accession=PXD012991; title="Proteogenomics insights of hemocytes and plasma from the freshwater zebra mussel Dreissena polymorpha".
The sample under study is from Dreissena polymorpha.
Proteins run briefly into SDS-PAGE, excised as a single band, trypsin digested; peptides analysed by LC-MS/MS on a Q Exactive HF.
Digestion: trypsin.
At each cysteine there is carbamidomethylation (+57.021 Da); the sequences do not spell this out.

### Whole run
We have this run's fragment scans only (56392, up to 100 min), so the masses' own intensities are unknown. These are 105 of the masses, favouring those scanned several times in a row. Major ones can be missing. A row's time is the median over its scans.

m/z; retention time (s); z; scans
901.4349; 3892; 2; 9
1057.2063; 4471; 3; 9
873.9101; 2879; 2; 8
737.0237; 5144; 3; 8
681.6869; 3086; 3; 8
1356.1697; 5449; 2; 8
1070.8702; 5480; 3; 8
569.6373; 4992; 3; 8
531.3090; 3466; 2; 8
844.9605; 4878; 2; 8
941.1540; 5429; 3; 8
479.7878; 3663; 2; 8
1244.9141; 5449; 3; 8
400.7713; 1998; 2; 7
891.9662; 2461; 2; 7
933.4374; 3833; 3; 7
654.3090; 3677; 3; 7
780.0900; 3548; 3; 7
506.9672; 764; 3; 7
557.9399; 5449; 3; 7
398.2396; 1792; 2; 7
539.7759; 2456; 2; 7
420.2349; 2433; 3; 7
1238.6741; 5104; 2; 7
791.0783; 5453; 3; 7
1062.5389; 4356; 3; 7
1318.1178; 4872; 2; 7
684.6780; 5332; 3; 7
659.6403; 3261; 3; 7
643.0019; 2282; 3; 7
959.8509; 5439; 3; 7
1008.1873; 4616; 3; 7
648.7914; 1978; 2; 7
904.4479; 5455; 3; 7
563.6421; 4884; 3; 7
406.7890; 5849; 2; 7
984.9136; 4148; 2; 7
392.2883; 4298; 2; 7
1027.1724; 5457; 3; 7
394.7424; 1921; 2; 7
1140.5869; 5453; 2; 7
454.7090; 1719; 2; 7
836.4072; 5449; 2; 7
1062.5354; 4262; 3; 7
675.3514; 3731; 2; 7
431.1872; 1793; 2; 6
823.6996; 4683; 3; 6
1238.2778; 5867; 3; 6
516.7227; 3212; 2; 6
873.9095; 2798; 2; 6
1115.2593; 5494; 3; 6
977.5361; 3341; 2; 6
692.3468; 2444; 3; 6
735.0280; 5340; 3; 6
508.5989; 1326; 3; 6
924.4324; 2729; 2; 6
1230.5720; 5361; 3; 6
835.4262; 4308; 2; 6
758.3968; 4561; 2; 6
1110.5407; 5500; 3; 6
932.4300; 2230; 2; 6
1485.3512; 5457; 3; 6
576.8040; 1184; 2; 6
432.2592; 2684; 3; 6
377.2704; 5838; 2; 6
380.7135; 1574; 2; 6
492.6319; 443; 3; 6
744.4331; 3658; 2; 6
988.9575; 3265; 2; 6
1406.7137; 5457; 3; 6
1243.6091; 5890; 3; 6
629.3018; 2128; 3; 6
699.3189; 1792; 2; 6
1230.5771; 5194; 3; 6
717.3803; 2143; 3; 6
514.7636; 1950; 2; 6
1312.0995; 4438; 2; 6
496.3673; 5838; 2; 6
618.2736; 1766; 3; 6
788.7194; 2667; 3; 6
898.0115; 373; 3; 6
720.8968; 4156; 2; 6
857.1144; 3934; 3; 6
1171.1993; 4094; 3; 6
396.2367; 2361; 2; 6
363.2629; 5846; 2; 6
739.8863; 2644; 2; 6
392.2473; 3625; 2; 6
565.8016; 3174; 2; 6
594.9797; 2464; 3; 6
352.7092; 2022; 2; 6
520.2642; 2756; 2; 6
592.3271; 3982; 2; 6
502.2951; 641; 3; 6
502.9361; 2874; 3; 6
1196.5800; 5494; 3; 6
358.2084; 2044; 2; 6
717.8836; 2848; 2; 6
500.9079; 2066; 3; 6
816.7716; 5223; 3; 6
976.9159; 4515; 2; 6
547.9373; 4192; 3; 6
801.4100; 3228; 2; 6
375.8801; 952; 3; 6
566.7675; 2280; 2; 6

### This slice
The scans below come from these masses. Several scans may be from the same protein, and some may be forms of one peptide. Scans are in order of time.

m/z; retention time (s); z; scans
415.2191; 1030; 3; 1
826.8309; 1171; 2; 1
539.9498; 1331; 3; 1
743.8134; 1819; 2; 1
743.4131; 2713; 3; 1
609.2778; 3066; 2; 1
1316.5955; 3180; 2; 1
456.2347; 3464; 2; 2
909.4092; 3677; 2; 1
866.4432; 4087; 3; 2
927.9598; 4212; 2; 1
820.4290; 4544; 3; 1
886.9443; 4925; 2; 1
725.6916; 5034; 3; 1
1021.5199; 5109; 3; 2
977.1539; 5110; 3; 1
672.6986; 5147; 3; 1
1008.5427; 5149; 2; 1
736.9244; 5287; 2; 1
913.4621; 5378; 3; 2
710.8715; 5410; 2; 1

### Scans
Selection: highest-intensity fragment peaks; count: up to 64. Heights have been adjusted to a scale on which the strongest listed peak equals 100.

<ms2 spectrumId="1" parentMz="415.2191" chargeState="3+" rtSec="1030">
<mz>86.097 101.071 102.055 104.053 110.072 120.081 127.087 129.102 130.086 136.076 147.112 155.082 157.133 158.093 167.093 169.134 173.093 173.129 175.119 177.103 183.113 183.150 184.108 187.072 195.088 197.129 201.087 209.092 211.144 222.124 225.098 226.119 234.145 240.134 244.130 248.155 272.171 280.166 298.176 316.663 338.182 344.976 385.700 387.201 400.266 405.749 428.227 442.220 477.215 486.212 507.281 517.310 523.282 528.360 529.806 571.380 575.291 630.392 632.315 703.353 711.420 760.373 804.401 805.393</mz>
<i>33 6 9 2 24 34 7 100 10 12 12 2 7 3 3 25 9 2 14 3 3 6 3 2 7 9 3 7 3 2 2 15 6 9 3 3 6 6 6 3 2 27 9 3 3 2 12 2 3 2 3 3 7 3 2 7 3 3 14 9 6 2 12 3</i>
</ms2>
Peak labels: imm(H) 110.072, imm(F) 120.081, y1-H2O 129.102, y1-NH3 130.086, y1 147.112, y3-H2O 2+ 177.103, b2-H2O 226.119, y2 234.145, b2 244.130, int(PVT-H2O) 280.166, int(PVT) 298.176, y6 2+ 316.663, y4 428.227, b5-H2O 523.282, y5 575.291, y6 632.315, y7 703.353, y8 804.401
Ranked matches:
- DKPVTAGFGHSK, probability 99%
Protein: Tyrosine-protein kinase (DPMN_113413, A0A9D4QRJ1)

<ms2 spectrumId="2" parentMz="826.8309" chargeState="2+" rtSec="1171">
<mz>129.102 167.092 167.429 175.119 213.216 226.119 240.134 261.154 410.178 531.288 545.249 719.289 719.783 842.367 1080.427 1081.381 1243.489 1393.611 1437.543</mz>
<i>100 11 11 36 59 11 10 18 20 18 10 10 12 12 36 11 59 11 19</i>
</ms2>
Peak labels: y1 175.119, b4 410.178, y4 531.288, y11 2+ 719.289, y8 1080.427, y9 1243.489, y11 1437.543
Ranked matches:
- SQGHYNCCDQIDR, probability 90%
Protein: Tyrosine-protein kinase (DPMN_113413, A0A9D4QRJ1)

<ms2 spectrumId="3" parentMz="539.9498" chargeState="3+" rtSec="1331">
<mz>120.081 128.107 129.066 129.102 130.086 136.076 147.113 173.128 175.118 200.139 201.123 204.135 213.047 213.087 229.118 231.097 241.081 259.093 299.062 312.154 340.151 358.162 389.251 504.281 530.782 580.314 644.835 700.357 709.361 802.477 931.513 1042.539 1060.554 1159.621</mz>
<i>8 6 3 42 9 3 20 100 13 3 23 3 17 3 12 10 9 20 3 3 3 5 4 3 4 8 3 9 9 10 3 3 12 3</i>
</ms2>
Peak labels: y1-H2O 129.102, y1-NH3 130.086, y1 147.113, a2 173.128, b2 201.123, int(VE) 229.118, int(EE-CO) 231.097, int(EE-H2O) 241.081, int(EE) 259.093, b3-H2O 312.154, int(VEE-H2O) 340.151, int(VEE) 358.162, y3 389.251, y4 504.281, y9 2+ 530.782, y10 2+ 580.314, y11 2+ 644.835, y12-H2O 2+ 700.357, y12 2+ 709.361, y7 802.477, y8 931.513, y9-H2O 1042.539, y9 1060.554, y10 1159.621
Ranked matches:
- TVEEVEEGKLDNKK, probability 99%
Protein: Tyrosine-protein kinase (DPMN_113413, A0A9D4QRJ1)

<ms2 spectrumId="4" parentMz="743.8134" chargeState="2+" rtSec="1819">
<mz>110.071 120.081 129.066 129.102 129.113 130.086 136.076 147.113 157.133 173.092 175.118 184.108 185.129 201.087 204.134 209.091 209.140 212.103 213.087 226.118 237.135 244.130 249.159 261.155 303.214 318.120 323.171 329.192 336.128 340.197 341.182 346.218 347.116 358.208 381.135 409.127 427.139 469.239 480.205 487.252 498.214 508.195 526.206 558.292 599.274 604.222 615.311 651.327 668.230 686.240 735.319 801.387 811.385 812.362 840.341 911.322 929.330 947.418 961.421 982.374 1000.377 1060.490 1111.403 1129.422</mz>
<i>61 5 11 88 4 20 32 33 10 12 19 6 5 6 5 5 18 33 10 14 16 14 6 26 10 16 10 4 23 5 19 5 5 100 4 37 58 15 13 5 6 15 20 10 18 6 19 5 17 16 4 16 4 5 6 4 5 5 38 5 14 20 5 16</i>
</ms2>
Peak labels: imm(H) 110.071, int(GA) 129.066, y1-H2O 129.102, y1-NH3 130.086, y1 147.113, int(AE-CO) 173.092, int(PN-CO) 184.108, int(AE) 201.087, int(HV-CO) 209.140, int(PN) 212.103, int(HV) 237.135, y2-NH3 244.130, y2 261.155, y3-H2O 340.197, y3-NH3 341.182, int(CW) 347.116, y3 358.208, b3-H2O 409.127, b3 427.139, y4-H2O 469.239, y4 487.252, a4 498.214, b4-H2O 508.195, b4 526.206, y5 558.292, y10 2+ 599.274, y6 615.311, b5-H2O 668.230, b5 686.240, y7 801.387, b7-H2O 911.322, b7 929.330, y8 961.421, b8-H2O 982.374, b8 1000.377, y9 1060.490, b9-H2O 1111.403, b9 1129.422
Ranked matches:
- ECHVCWGAEPNK, probability 99%
Protein: Uncharacterized protein (DPMN_017991, A0A9D4NHY1)

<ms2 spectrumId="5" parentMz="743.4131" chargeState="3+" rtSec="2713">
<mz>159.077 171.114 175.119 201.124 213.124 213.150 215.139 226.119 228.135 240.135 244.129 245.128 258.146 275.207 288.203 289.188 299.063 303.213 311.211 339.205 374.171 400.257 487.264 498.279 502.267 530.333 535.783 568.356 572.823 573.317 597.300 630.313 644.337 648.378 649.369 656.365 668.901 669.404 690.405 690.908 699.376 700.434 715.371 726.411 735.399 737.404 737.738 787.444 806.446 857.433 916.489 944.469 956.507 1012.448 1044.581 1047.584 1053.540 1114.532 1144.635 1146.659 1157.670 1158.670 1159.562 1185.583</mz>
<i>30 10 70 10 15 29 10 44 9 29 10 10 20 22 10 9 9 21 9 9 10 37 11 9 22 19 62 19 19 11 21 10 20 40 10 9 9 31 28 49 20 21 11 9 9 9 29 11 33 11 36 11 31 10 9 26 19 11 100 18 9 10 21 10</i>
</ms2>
Peak labels: b2 159.077, int(PGA) 226.119, b3-H2O 240.135, b3 258.146, y2 275.207, int(PGAI) 339.205, int(PFE) 374.171, y9-NH3 2+ 487.264, int(PFEK) 502.267, y11 2+ 572.823, b6 630.313, y5 648.378, prec-H2O 3+ 737.404, prec-NH3 3+ 737.738, y7 806.446, b8 857.433, b9 956.507, y10 1047.584, y11 1144.635
Ranked matches:
- SAVDKELNVKPGAISAPFEKK, probability 99%
Protein: Uncharacterized protein (DPMN_170874, A0A9D4DZ90)

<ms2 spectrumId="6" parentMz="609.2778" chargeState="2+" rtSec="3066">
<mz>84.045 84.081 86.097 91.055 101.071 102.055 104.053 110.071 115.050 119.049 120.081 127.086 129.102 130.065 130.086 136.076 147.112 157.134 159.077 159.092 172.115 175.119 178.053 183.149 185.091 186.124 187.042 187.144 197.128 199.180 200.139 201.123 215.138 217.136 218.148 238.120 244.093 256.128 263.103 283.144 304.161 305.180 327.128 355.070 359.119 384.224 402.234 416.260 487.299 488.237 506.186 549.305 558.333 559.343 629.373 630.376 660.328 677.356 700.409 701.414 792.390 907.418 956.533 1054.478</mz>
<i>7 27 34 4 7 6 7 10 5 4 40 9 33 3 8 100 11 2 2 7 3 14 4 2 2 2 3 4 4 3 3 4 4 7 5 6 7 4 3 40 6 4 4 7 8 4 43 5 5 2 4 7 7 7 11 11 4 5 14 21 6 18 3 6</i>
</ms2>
Peak labels: imm(Q-NH3) 84.045, imm(K-NH3) 84.081, imm(Q) 101.071, imm(F) 120.081, y1-H2O 129.102, y1-NH3 130.086, imm(Y) 136.076, y1 147.112, int(SA) 159.077, int(PS) 185.091, y2-H2O 200.139, y2-NH3 201.123, y2 218.148, int(PSA-H2O) 238.120, int(DQ) 244.093, int(PSA) 256.128, int(FD) 263.103, a2 283.144, y3 305.180, int(DDQ) 359.119, y4-H2O 384.224, y4 402.234, int(FDDQ) 506.186, y5 549.305, y6-NH3 660.328, y6 677.356, y7 792.390, y8 907.418, y9 1054.478
Ranked matches:
- YFDDQFPSAK, probability 99%
Protein: Coatomer subunit zeta (DPMN_074286, A0A9D4BDX8)

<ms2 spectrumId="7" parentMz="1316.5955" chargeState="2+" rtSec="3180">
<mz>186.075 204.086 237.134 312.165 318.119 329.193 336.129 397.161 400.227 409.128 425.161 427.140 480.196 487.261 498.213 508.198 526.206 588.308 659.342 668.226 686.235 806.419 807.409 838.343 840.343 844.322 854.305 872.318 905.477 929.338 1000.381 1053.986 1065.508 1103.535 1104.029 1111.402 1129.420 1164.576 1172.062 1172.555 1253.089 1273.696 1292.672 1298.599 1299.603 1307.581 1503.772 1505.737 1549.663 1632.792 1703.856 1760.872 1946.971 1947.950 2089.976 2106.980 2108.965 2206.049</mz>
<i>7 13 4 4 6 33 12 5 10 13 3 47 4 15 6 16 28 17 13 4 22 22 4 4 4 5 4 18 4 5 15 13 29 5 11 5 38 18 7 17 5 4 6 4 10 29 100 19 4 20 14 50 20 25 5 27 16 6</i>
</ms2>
Relative to scan 4, the neutral mass is about 1145.56 Da heavier. Recurring here: that scan's b3, b4, b5, b7, b8 and b9. Shifted by that mass: scan 4's y1 to 1292.672 (y12 here), y3 to 1503.772 (y14 here), y4 to 1632.792 (y15 here), y5 to 1703.856 (y16 here), y6 to 1760.872 (y17 here).
Peak labels: int(HV) 237.134, y3-NH3 312.165, y3 329.193, int(CHV) 397.161, y4 400.227, b3-H2O 409.128, b3 427.140, y5 487.261, a4 498.213, b4-H2O 508.198, b4 526.206, y6 588.308, y7 659.342, b5-H2O 668.226, b5 686.235, y8 806.419, a6 844.322, b6-H2O 854.305, b6 872.318, y9 905.477, b7 929.338, b8 1000.381, y19 2+ 1053.986, y10 1065.508, y20 2+ 1103.535, y20 2+ 13C 1104.029, b9-H2O 1111.402, b9 1129.420, y11 1164.576, y21 2+ 1172.062, y21 2+ 13C 1172.555, y12 1292.672, prec-H2O 2+ 1307.581, y14 1503.772, b13-H2O 1549.663, y15 1632.792, y16 1703.856, y17 1760.872, y18 1946.971, y19-NH3 2089.976, y19 2106.980, y20 2206.049
Ranked matches:
- ECHVCWGAEPNKVCVFATSAPGR, probability 99%
Protein: Uncharacterized protein (DPMN_017991, A0A9D4NHY1)

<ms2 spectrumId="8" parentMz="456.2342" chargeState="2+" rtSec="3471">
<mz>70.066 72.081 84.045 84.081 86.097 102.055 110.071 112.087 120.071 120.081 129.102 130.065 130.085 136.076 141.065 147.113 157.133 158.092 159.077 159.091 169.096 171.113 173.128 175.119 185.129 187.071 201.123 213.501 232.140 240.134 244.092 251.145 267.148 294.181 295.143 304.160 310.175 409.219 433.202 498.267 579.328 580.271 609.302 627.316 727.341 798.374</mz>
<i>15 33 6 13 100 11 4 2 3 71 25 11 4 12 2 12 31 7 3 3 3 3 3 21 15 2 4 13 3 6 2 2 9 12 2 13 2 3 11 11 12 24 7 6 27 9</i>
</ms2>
Peak labels: imm(E-H2O) 84.045, imm(L/I) 86.097, imm(E) 102.055, imm(R-NH3) 112.087, imm(F) 120.081, a2 157.133, y1-NH3 158.092, y1 175.119, b2 185.129, int(FF-CO) 267.148, int(FF) 295.143, y2 304.160, y3 433.202, y4 580.271, y5 727.341, y6 798.374
Ranked matches:
- LAFFEER, probability 99%
Protein: Uncharacterized protein (DPMN_194205, A0A9D4BDQ7)

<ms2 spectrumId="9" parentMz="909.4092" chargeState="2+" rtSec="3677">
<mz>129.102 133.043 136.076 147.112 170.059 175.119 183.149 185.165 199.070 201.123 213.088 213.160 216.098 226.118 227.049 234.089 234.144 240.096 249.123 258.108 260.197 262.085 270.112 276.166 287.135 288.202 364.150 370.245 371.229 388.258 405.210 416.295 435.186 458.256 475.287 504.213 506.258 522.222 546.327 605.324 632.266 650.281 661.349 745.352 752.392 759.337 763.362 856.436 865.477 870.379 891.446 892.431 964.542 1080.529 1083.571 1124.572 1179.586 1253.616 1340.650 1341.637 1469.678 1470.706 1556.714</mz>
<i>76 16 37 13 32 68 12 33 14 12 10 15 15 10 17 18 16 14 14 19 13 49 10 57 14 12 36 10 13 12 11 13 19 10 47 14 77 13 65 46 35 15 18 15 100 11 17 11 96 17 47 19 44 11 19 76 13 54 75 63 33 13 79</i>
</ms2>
Peak labels: imm(C(cam)) 133.043, y1 175.119, int(VL-CO) 185.165, int(VT) 201.123, int(VL) 213.160, a2 234.089, b2 262.085, y2 276.166, y3 405.210, y4 506.258, y5 605.324, y6 752.392, y7 865.477, y8 964.542, y9 1124.572, y10 1253.616, y11 1340.650, y12 1469.678, y13 1556.714
Ranked matches:
- TCSESECVLFVTETR, probability 99%
Protein: Golgi membrane protein 1 (DPMN_110006, A0A9D4KBS6)

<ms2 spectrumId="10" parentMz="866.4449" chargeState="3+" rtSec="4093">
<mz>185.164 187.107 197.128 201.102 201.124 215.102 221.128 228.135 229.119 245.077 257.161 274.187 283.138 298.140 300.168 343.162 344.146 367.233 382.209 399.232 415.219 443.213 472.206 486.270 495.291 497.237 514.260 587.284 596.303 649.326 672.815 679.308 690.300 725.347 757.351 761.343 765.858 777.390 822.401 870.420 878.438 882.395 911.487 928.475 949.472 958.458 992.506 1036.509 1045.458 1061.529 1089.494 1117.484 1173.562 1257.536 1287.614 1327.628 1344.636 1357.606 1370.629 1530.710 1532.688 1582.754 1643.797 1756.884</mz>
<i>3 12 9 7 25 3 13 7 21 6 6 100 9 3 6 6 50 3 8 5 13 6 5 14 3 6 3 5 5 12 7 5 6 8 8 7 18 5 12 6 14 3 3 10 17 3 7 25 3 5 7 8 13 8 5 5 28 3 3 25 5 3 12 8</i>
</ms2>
Peak labels: -
Ranked matches: no peptide assigned

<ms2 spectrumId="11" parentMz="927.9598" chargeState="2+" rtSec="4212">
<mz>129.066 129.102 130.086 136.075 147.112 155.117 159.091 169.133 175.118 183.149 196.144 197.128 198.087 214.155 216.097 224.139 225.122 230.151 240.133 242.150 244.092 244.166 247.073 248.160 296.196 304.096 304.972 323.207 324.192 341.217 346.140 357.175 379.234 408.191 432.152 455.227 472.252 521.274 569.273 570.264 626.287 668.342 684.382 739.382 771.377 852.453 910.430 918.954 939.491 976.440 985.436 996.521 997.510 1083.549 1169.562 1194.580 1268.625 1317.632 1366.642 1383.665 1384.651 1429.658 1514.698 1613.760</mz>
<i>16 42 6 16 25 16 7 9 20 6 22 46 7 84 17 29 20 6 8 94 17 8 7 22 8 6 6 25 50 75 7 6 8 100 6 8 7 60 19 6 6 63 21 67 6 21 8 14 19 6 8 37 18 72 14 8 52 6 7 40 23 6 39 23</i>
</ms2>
Peak labels: y1-H2O 129.102, y1-NH3 130.086, y1 147.112, int(QS-H2O) 198.087, a2 214.155, int(QS) 216.097, b2-H2O 224.139, b2-NH3 225.122, y2-H2O 230.151, b2 242.150, int(MD) 247.073, y2 248.160, int(MDG) 304.096, b3-H2O 323.207, b3-NH3 324.192, b3 341.217, int(VMD) 346.140, y3 408.191, int(MDGQ) 432.152, b4-NH3 455.227, b4 472.252, y4 521.274, b5-H2O 569.273, b5-NH3 570.264, b6-H2O 626.287, y5 668.342, y6 739.382, y7 852.453, prec-H2O 2+ 918.954, y8 939.491, b10-H2O 985.436, y9 996.521, y10 1083.549, b12-H2O 1169.562, y11-NH3 1194.580, y12 1268.625, y13-NH3 1366.642, y13 1383.665, y14 1514.698, y15 1613.760
Ranked matches:
- QLVMDGQSGSIAFICTK, probability 99%
Protein: Dynamin N-terminal domain-containing protein (DPMN_169964, A0A9D4DVC2)

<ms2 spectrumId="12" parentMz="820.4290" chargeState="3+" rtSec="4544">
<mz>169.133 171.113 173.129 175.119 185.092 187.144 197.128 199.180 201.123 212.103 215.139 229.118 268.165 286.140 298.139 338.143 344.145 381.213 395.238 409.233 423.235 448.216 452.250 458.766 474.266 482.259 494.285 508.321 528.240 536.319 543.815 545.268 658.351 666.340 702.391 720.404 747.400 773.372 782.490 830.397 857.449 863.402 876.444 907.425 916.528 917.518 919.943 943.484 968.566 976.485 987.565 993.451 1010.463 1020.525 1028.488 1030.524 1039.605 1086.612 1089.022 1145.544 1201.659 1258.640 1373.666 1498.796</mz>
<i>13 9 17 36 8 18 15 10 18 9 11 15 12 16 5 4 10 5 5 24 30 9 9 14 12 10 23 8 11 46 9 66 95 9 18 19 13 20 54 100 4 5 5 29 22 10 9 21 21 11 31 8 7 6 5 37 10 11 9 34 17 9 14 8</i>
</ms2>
Peak labels: int(VA) 171.113, int(SI-CO) 173.129, y1 175.119, int(PS) 185.092, a2 187.144, b2-H2O 197.128, int(SI) 201.123, b2 215.139, int(DL) 229.118, int(PVA) 268.165, int(AVD) 286.140, int(DLD) 344.145, int(PSPV) 381.213, a4 395.238, b8 2+ 409.233, b4 423.235, y4 448.216, int(PSPVA) 452.250, b9 2+ 458.766, int(PVAVD) 482.259, b10 2+ 494.285, a5 508.321, y5-NH3 528.240, b5 536.319, b11 2+ 543.815, y5 545.268, y6 658.351, b7-H2O 702.391, b7 720.404, y7 773.372, y8 830.397, b9 916.528, y9 943.484, b10 987.565, y10 1030.524, y11 1145.544, b12 1201.659, y12 1258.640, y13 1373.666, b15-H2O 1498.796
Ranked matches:
- LTHALPSPVAVDLDSIGDLPTGDR, probability 99%
Protein: Uncharacterized protein (DPMN_170874, A0A9D4DZ90)

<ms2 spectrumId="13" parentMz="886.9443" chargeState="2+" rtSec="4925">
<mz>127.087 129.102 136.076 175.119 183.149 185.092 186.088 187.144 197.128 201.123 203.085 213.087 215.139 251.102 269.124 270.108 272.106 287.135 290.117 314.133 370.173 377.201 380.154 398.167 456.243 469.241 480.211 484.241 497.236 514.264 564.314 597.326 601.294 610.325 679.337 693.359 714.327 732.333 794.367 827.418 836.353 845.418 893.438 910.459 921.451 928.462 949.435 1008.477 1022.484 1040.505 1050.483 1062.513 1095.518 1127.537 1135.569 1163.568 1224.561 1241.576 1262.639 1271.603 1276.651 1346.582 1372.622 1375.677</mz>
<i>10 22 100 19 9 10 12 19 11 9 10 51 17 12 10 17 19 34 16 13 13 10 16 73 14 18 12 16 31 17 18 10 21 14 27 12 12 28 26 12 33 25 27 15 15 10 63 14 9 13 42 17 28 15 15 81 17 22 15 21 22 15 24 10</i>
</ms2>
Peak labels: -
Ranked matches: unknown
Some peaks fit a peptide that may have been co-isolated: IPDTGLTETLDDYESYLMSHTEK/3 at m/z 886.74, with y3 377.201, b5 484.241, y4 514.264, b6 597.326, y5 601.294, y6 732.333, b8 827.418, y7 845.418, b9 928.462, y8 1008.477, y9 1095.518, y10 1224.561, b12 1271.603

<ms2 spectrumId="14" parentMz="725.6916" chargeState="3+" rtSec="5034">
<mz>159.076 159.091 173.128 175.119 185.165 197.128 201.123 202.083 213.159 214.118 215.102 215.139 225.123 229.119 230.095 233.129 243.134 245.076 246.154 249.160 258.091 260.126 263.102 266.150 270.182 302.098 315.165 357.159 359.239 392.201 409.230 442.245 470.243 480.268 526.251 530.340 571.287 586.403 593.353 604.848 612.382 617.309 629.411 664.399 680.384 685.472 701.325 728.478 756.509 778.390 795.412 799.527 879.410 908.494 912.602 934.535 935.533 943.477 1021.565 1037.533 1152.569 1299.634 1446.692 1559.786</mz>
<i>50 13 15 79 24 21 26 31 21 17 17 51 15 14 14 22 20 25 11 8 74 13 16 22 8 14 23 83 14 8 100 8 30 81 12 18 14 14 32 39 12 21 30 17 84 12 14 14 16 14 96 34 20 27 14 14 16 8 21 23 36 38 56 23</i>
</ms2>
Peak labels: b2 159.076, int(SL-CO) 173.128, y1 175.119, int(VI-CO) 185.165, int(SL) 201.123, int(VI) 213.159, int(EL-CO) 215.139, int(EL-H2O) 225.123, int(LD) 229.119, int(PC-CO) 230.095, int(EL) 243.134, int(DE) 245.076, int(PC) 258.091, b3 260.126, int(FD) 263.102, int(PCV) 357.159, y3-NH3 392.201, y3 409.230, int(PCVI) 470.243, y4 480.268, y5 593.353, int(PCVIF) 617.309, y6 680.384, y7-NH3 778.390, y7 795.412, y8 908.494, y9 1037.533, y10 1152.569, y11 1299.634, y12 1446.692, y13 1559.786
Ranked matches:
- SATPCVIFFDELDSLAPHR, probability 99%
Protein: Peroxisomal ATPase PEX6 (DPMN_086544, A0A9D4KS26)

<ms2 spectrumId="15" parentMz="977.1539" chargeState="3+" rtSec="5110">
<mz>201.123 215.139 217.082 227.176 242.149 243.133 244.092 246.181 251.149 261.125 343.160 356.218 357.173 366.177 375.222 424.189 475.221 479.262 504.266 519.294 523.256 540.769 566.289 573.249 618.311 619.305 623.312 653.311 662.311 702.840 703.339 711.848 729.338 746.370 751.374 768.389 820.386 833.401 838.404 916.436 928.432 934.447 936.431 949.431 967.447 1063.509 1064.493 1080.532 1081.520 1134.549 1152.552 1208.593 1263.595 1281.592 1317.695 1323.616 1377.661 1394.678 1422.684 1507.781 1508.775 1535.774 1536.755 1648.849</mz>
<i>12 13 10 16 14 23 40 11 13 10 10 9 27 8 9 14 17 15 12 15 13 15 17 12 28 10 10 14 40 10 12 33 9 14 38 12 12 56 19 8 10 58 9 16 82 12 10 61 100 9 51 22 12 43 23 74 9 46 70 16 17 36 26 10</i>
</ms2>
Peak labels: int(LS) 201.123, int(EI-CO) 215.139, int(SE) 217.082, int(IL) 227.176, int(IQ) 242.149, int(EI) 243.133, int(QD) 244.092, y2 246.181, b2 251.149, int(QDV) 343.160, int(ILE) 356.218, int(IQD) 357.173, b3 366.177, y3 375.222, b9-H2O 2+ 475.221, b4 479.262, y4 504.266, b10 2+ 540.769, b5 566.289, y5 618.311, b6 623.312, b12-H2O 2+ 653.311, b12 2+ 662.311, b13-H2O 2+ 702.840, b13-NH3 2+ 703.339, b13 2+ 711.848, y6-NH3 729.338, y6 746.370, b7 751.374, b14 2+ 768.389, b8-H2O 820.386, y7 833.401, b8 838.404, y8-H2O 916.436, y8 934.447, b9-H2O 949.431, b9 967.447, b10-NH3 1063.509, y9-NH3 1064.493, b10 1080.532, y9 1081.520, y10-H2O 1134.549, y10 1152.552, b11 1208.593, y11-H2O 1263.595, y11 1281.592, b12 1323.616, y12-NH3 1377.661, y12 1394.678, b13 1422.684, y13 1507.781, y13 13C 1508.775, b14 1535.774, b15 1648.849
Ranked matches:
- HLDLSGQSEIQDVILEAFTSQNEEVK, probability 99%
Protein: TATA-binding protein interacting (TIP20) domain-containing protein (DPMN_021261, A0A9D4SBN0)

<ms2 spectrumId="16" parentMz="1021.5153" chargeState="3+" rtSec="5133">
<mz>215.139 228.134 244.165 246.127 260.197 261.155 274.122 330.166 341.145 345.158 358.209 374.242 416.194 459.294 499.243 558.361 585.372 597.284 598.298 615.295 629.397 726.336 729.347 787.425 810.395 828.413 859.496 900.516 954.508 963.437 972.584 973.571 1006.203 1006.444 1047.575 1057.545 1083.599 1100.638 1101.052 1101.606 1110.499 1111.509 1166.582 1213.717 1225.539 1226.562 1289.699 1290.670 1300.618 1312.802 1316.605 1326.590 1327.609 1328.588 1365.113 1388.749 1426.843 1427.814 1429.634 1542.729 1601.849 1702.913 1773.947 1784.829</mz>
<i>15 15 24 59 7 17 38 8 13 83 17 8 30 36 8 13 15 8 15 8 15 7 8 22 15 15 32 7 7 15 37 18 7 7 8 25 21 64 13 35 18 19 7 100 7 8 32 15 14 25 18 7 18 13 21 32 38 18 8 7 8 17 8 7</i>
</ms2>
Peak labels: y2 244.165, a2 246.127, b2 274.122, int(PNE) 341.145, b3 345.158, y3 358.209, b4 416.194, y5 585.372, y7 787.425, y8 900.516, y9 1047.575, y19 2+ 1057.545, y20 2+ 1101.052, y21 2+ 1166.582, y11 1289.699, y12 1388.749, y14 1601.849, y15 1702.913, y16 1773.947
Ranked matches:
- CLAALTVMSPNEATNVVNQFISDVKNPK at M+2, probability 90%
Protein: TATA-binding protein interacting (TIP20) domain-containing protein (DPMN_021261, A0A9D4SBN0)

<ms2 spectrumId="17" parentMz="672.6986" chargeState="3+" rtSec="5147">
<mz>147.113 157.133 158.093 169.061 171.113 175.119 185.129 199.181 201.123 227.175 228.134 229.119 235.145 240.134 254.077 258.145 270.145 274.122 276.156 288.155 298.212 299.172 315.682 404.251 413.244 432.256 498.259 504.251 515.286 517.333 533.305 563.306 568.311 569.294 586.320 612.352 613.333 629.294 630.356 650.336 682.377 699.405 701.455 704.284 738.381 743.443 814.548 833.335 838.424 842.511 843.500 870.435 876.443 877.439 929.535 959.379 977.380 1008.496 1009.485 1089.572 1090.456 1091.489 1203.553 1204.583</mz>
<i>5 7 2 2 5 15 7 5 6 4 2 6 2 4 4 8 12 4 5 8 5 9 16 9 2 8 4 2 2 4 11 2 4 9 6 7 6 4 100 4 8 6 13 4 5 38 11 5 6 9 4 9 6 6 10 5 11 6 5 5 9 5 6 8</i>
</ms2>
Peak labels: int(AL-CO) 157.133, y1-NH3 158.093, int(GI) 171.113, y1 175.119, int(AL) 185.129, int(LL-CO) 199.181, int(SL) 201.123, int(LL) 227.175, int(LN) 228.134, int(LD) 229.119, int(SGI-H2O) 240.134, int(SGI) 258.145, b3-H2O 270.145, b3 288.155, int(ALL) 298.212, int(LNA) 299.172, y6 2+ 315.682, y8-NH3 2+ 413.244, y4 432.256, b5-NH3 498.259, b5 515.286, y5 533.305, b6-H2O 568.311, b6-NH3 569.294, b6 586.320, y6-H2O 612.352, y6-NH3 613.333, y6 630.356, y12-H2O 2+ 650.336, b7-NH3 682.377, b7 699.405, y7 743.443, y8 842.511, y9 929.535, y10 1089.572
Ranked matches:
- SSLLNALLDCSVLPTSGIR, probability 99%
Protein: Dynamin N-terminal domain-containing protein (DPMN_169964, A0A9D4DVC2)

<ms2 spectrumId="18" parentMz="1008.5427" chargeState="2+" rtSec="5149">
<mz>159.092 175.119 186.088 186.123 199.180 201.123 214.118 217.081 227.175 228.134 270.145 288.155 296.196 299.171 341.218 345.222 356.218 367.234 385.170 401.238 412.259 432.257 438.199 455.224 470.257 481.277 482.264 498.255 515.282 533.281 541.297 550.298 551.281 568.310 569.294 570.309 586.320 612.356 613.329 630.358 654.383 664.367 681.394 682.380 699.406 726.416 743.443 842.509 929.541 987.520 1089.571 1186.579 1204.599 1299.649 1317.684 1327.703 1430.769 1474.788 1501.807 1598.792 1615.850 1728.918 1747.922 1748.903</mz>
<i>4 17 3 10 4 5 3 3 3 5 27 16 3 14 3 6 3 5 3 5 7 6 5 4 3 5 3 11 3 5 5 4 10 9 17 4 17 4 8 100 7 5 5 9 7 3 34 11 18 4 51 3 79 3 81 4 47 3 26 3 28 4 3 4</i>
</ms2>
The same neutral mass as scan 17, at another charge and at about the same time. Shared peaks include scan 17's b7, y1, y4, y6, y7, y8, y9 and y10.
Peak labels: y1 175.119, int(NA) 186.088, int(LL-CO) 199.180, int(SL) 201.123, int(LL) 227.175, int(LN) 228.134, b3-H2O 270.145, b3 288.155, int(LNA) 299.171, int(LLN) 341.218, y3 345.222, b4 401.238, int(LLNA) 412.259, y4 432.257, b5-NH3 498.255, b5 515.282, b6-H2O 568.310, b6-NH3 569.294, b6 586.320, y6-NH3 613.329, y6 630.358, b7-H2O 681.394, b7-NH3 682.380, b7 699.406, y7-NH3 726.416, y7 743.443, y8 842.509, y9 929.541, y10 1089.571, y11-H2O 1186.579, y11 1204.599, y12 1317.684, y13 1430.769, y14 1501.807, y15 1615.850, y16 1728.918
Ranked matches:
- SSLLNALLDCSVLPTSGIR, probability 99%
Protein: Dynamin N-terminal domain-containing protein (DPMN_169964, A0A9D4DVC2)

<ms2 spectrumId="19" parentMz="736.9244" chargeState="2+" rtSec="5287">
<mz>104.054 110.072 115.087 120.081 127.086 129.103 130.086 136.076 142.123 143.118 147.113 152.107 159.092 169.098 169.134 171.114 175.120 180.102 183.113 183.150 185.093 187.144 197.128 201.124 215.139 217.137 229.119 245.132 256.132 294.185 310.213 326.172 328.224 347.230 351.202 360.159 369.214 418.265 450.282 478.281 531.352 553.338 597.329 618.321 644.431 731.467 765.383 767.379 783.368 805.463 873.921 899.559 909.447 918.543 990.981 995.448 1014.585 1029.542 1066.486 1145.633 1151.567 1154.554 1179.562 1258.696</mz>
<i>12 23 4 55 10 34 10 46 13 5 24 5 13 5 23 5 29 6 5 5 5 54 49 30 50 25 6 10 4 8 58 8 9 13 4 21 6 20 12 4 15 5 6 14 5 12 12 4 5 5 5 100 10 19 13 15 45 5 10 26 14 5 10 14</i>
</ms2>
Peak labels: imm(M) 104.054, y1-H2O 129.103, y1-NH3 130.086, y1 147.113, int(PA) 169.098, int(SL-H2O) 183.113, a2 187.144, b2-H2O 197.128, int(SL) 201.124, b2 215.139, int(LM-CO) 217.137, int(LM) 245.132, int(PAS) 256.132, b3-H2O 310.213, b3 328.224, y3 347.230, int(LMD) 360.159, int(PASL) 369.214, y4 418.265, y9 2+ 450.282, y5 531.352, int(PASLLA) 553.338, y6 644.431, y7 731.467, y9 899.559, y10 1014.585, y11 1145.633
Ranked matches:
- LTLMDPASLLASLK, probability 99%
Protein: TATA-binding protein interacting (TIP20) domain-containing protein (DPMN_021261, A0A9D4SBN0)

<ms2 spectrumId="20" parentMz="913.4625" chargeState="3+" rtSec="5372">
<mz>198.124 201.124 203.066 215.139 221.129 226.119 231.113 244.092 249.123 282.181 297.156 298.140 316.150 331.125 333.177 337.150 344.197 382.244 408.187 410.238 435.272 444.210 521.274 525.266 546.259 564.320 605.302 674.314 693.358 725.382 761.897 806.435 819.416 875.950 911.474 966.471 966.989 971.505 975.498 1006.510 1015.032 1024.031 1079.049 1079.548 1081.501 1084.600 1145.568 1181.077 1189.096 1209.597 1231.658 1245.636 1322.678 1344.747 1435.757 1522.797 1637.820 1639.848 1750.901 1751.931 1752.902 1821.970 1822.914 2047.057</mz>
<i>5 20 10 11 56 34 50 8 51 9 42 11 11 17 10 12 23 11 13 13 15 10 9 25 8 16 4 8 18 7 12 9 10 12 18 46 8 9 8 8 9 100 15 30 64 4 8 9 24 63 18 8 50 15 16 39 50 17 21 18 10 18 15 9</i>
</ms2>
Peak labels: int(QP-CO) 198.124, int(IS) 201.124, int(SD) 203.066, int(TI) 215.139, a2 221.129, int(QP) 226.119, b2-H2O 231.113, int(DQ) 244.092, b2 249.123, int(PQA) 297.156, int(ISD-H2O) 298.140, int(ISD) 316.150, int(SDQ) 331.125, b3-H2O 344.197, int(PQAI) 410.238, y3 435.272, int(ISDQ) 444.210, int(PQAID) 525.266, b5-H2O 546.259, y4 564.320, y9 2+ 605.302, b6-H2O 674.314, y5 693.358, y12 2+ 761.897, y6 806.435, y13 2+ 819.416, y14 2+ 875.950, y15 2+ 911.474, y7 966.471, y16 2+ 975.498, y17-H2O 2+ 1015.032, y17 2+ 1024.031, y18-NH3 2+ 1079.548, y8 1081.501, y19 2+ 1145.568, y20 2+ 1189.096, y9 1209.597, y21 2+ 1245.636, y10 1322.678, y11 1435.757, y12 1522.797, y13 1637.820, y14 1750.901, y17 2047.057
Ranked matches:
- FTISDQPQAIDSLLKDCIEEFLR, probability 99%
Protein: TATA-binding protein interacting (TIP20) domain-containing protein (DPMN_021261, A0A9D4SBN0)

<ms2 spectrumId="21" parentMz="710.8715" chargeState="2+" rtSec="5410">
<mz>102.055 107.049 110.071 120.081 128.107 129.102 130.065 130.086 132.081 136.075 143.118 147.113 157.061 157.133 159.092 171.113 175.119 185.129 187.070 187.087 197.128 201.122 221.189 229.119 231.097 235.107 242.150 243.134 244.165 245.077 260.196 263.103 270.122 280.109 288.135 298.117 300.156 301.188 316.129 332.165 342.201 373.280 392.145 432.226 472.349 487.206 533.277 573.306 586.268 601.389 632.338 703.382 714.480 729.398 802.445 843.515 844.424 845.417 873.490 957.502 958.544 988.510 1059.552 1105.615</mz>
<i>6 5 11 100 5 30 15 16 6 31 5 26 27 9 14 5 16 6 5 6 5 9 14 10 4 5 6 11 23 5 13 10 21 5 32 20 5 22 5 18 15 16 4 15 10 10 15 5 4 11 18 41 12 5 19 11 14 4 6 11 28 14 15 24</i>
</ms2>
Peak labels: a1 102.055, imm(F) 120.081, y1-H2O 129.102, y1-NH3 130.086, y1 147.113, imm(W) 159.092, y2 260.196, a2 288.135, b2-H2O 298.117, b2 316.129, int(LEV) 342.201, y3 373.280, int(FDE) 392.145, y4 472.349, int(DELE) 487.206, y5 601.389, y6 714.480, y7 843.515, y8 958.544, y9 1105.615
Ranked matches:
- EWFDELEVLLK, probability 99%
Protein: Dynamin N-terminal domain-containing protein (DPMN_169964, A0A9D4DVC2)

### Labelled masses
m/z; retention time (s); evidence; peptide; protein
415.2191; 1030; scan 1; DKPVTAGFGHSK; Tyrosine-protein kinase (A0A9D4QRJ1)
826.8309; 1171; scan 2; SQGHYNCCDQIDR; Tyrosine-protein kinase (A0A9D4QRJ1)
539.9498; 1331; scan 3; TVEEVEEGKLDNKK; Tyrosine-protein kinase (A0A9D4QRJ1)
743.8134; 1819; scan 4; ECHVCWGAEPNK; Uncharacterized protein (A0A9D4NHY1)
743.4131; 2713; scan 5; SAVDKELNVKPGAISAPFEKK; Uncharacterized protein (A0A9D4DZ90)
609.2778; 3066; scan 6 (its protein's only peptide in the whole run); YFDDQFPSAK; Coatomer subunit zeta (A0A9D4BDX8) (rests on one peptide)
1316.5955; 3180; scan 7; ECHVCWGAEPNKVCVFATSAPGR; Uncharacterized protein (A0A9D4NHY1)
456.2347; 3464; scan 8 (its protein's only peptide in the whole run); LAFFEER; Uncharacterized protein (A0A9D4BDQ7) (rests on one peptide)
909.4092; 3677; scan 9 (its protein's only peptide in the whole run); TCSESECVLFVTETR; Golgi membrane protein 1 (A0A9D4KBS6) (rests on one peptide)
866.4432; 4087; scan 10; unknown; -
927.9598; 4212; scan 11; QLVMDGQSGSIAFICTK; Dynamin N-terminal domain-containing protein (A0A9D4DVC2)
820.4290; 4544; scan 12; LTHALPSPVAVDLDSIGDLPTGDR; Uncharacterized protein (A0A9D4DZ90)
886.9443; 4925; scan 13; unknown; -
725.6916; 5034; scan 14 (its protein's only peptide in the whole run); SATPCVIFFDELDSLAPHR; Peroxisomal ATPase PEX6 (A0A9D4KS26) (rests on one peptide)
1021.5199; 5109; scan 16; CLAALTVMSPNEATNVVNQFISDVKNPK at M+2; TATA-binding protein interacting (TIP20) domain-containing protein (A0A9D4SBN0)
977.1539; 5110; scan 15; HLDLSGQSEIQDVILEAFTSQNEEVK; TATA-binding protein interacting (TIP20) domain-containing protein (A0A9D4SBN0)
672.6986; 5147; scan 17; SSLLNALLDCSVLPTSGIR; Dynamin N-terminal domain-containing protein (A0A9D4DVC2)
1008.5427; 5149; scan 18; SSLLNALLDCSVLPTSGIR; Dynamin N-terminal domain-containing protein (A0A9D4DVC2)
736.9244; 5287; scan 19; LTLMDPASLLASLK; TATA-binding protein interacting (TIP20) domain-containing protein (A0A9D4SBN0)
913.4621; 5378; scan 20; FTISDQPQAIDSLLKDCIEEFLR; TATA-binding protein interacting (TIP20) domain-containing protein (A0A9D4SBN0)
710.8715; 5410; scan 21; EWFDELEVLLK; Dynamin N-terminal domain-containing protein (A0A9D4DVC2)

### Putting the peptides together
- Scans 1, 2 and 3: 3 peptides of Tyrosine-protein kinase (DPMN_113413, A0A9D4QRJ1). These scans cover residues 28-41, 99-111 and 333-344 of its 494 residues.
- Scans 4 and 7: 2 peptides of Uncharacterized protein (DPMN_017991, A0A9D4NHY1). These scans cover residues 65-87 of its 179 residues.
- Scans 5 and 12: 2 peptides of Uncharacterized protein (DPMN_170874, A0A9D4DZ90). These scans cover residues 35-58 and 556-576 of its 814 residues.
- Scans 11, 17, 18 and 21: 3 peptides of Dynamin N-terminal domain-containing protein (DPMN_169964, A0A9D4DVC2). These scans cover residues 91-109, 138-148 and 308-324 of its 767 residues.
- Scans 15, 16, 19 and 20: 4 peptides of TATA-binding protein interacting (TIP20) domain-containing protein (DPMN_021261, A0A9D4SBN0). These scans cover residues 80-107, 126-151, 241-254 and 274-296 of its 515 residues.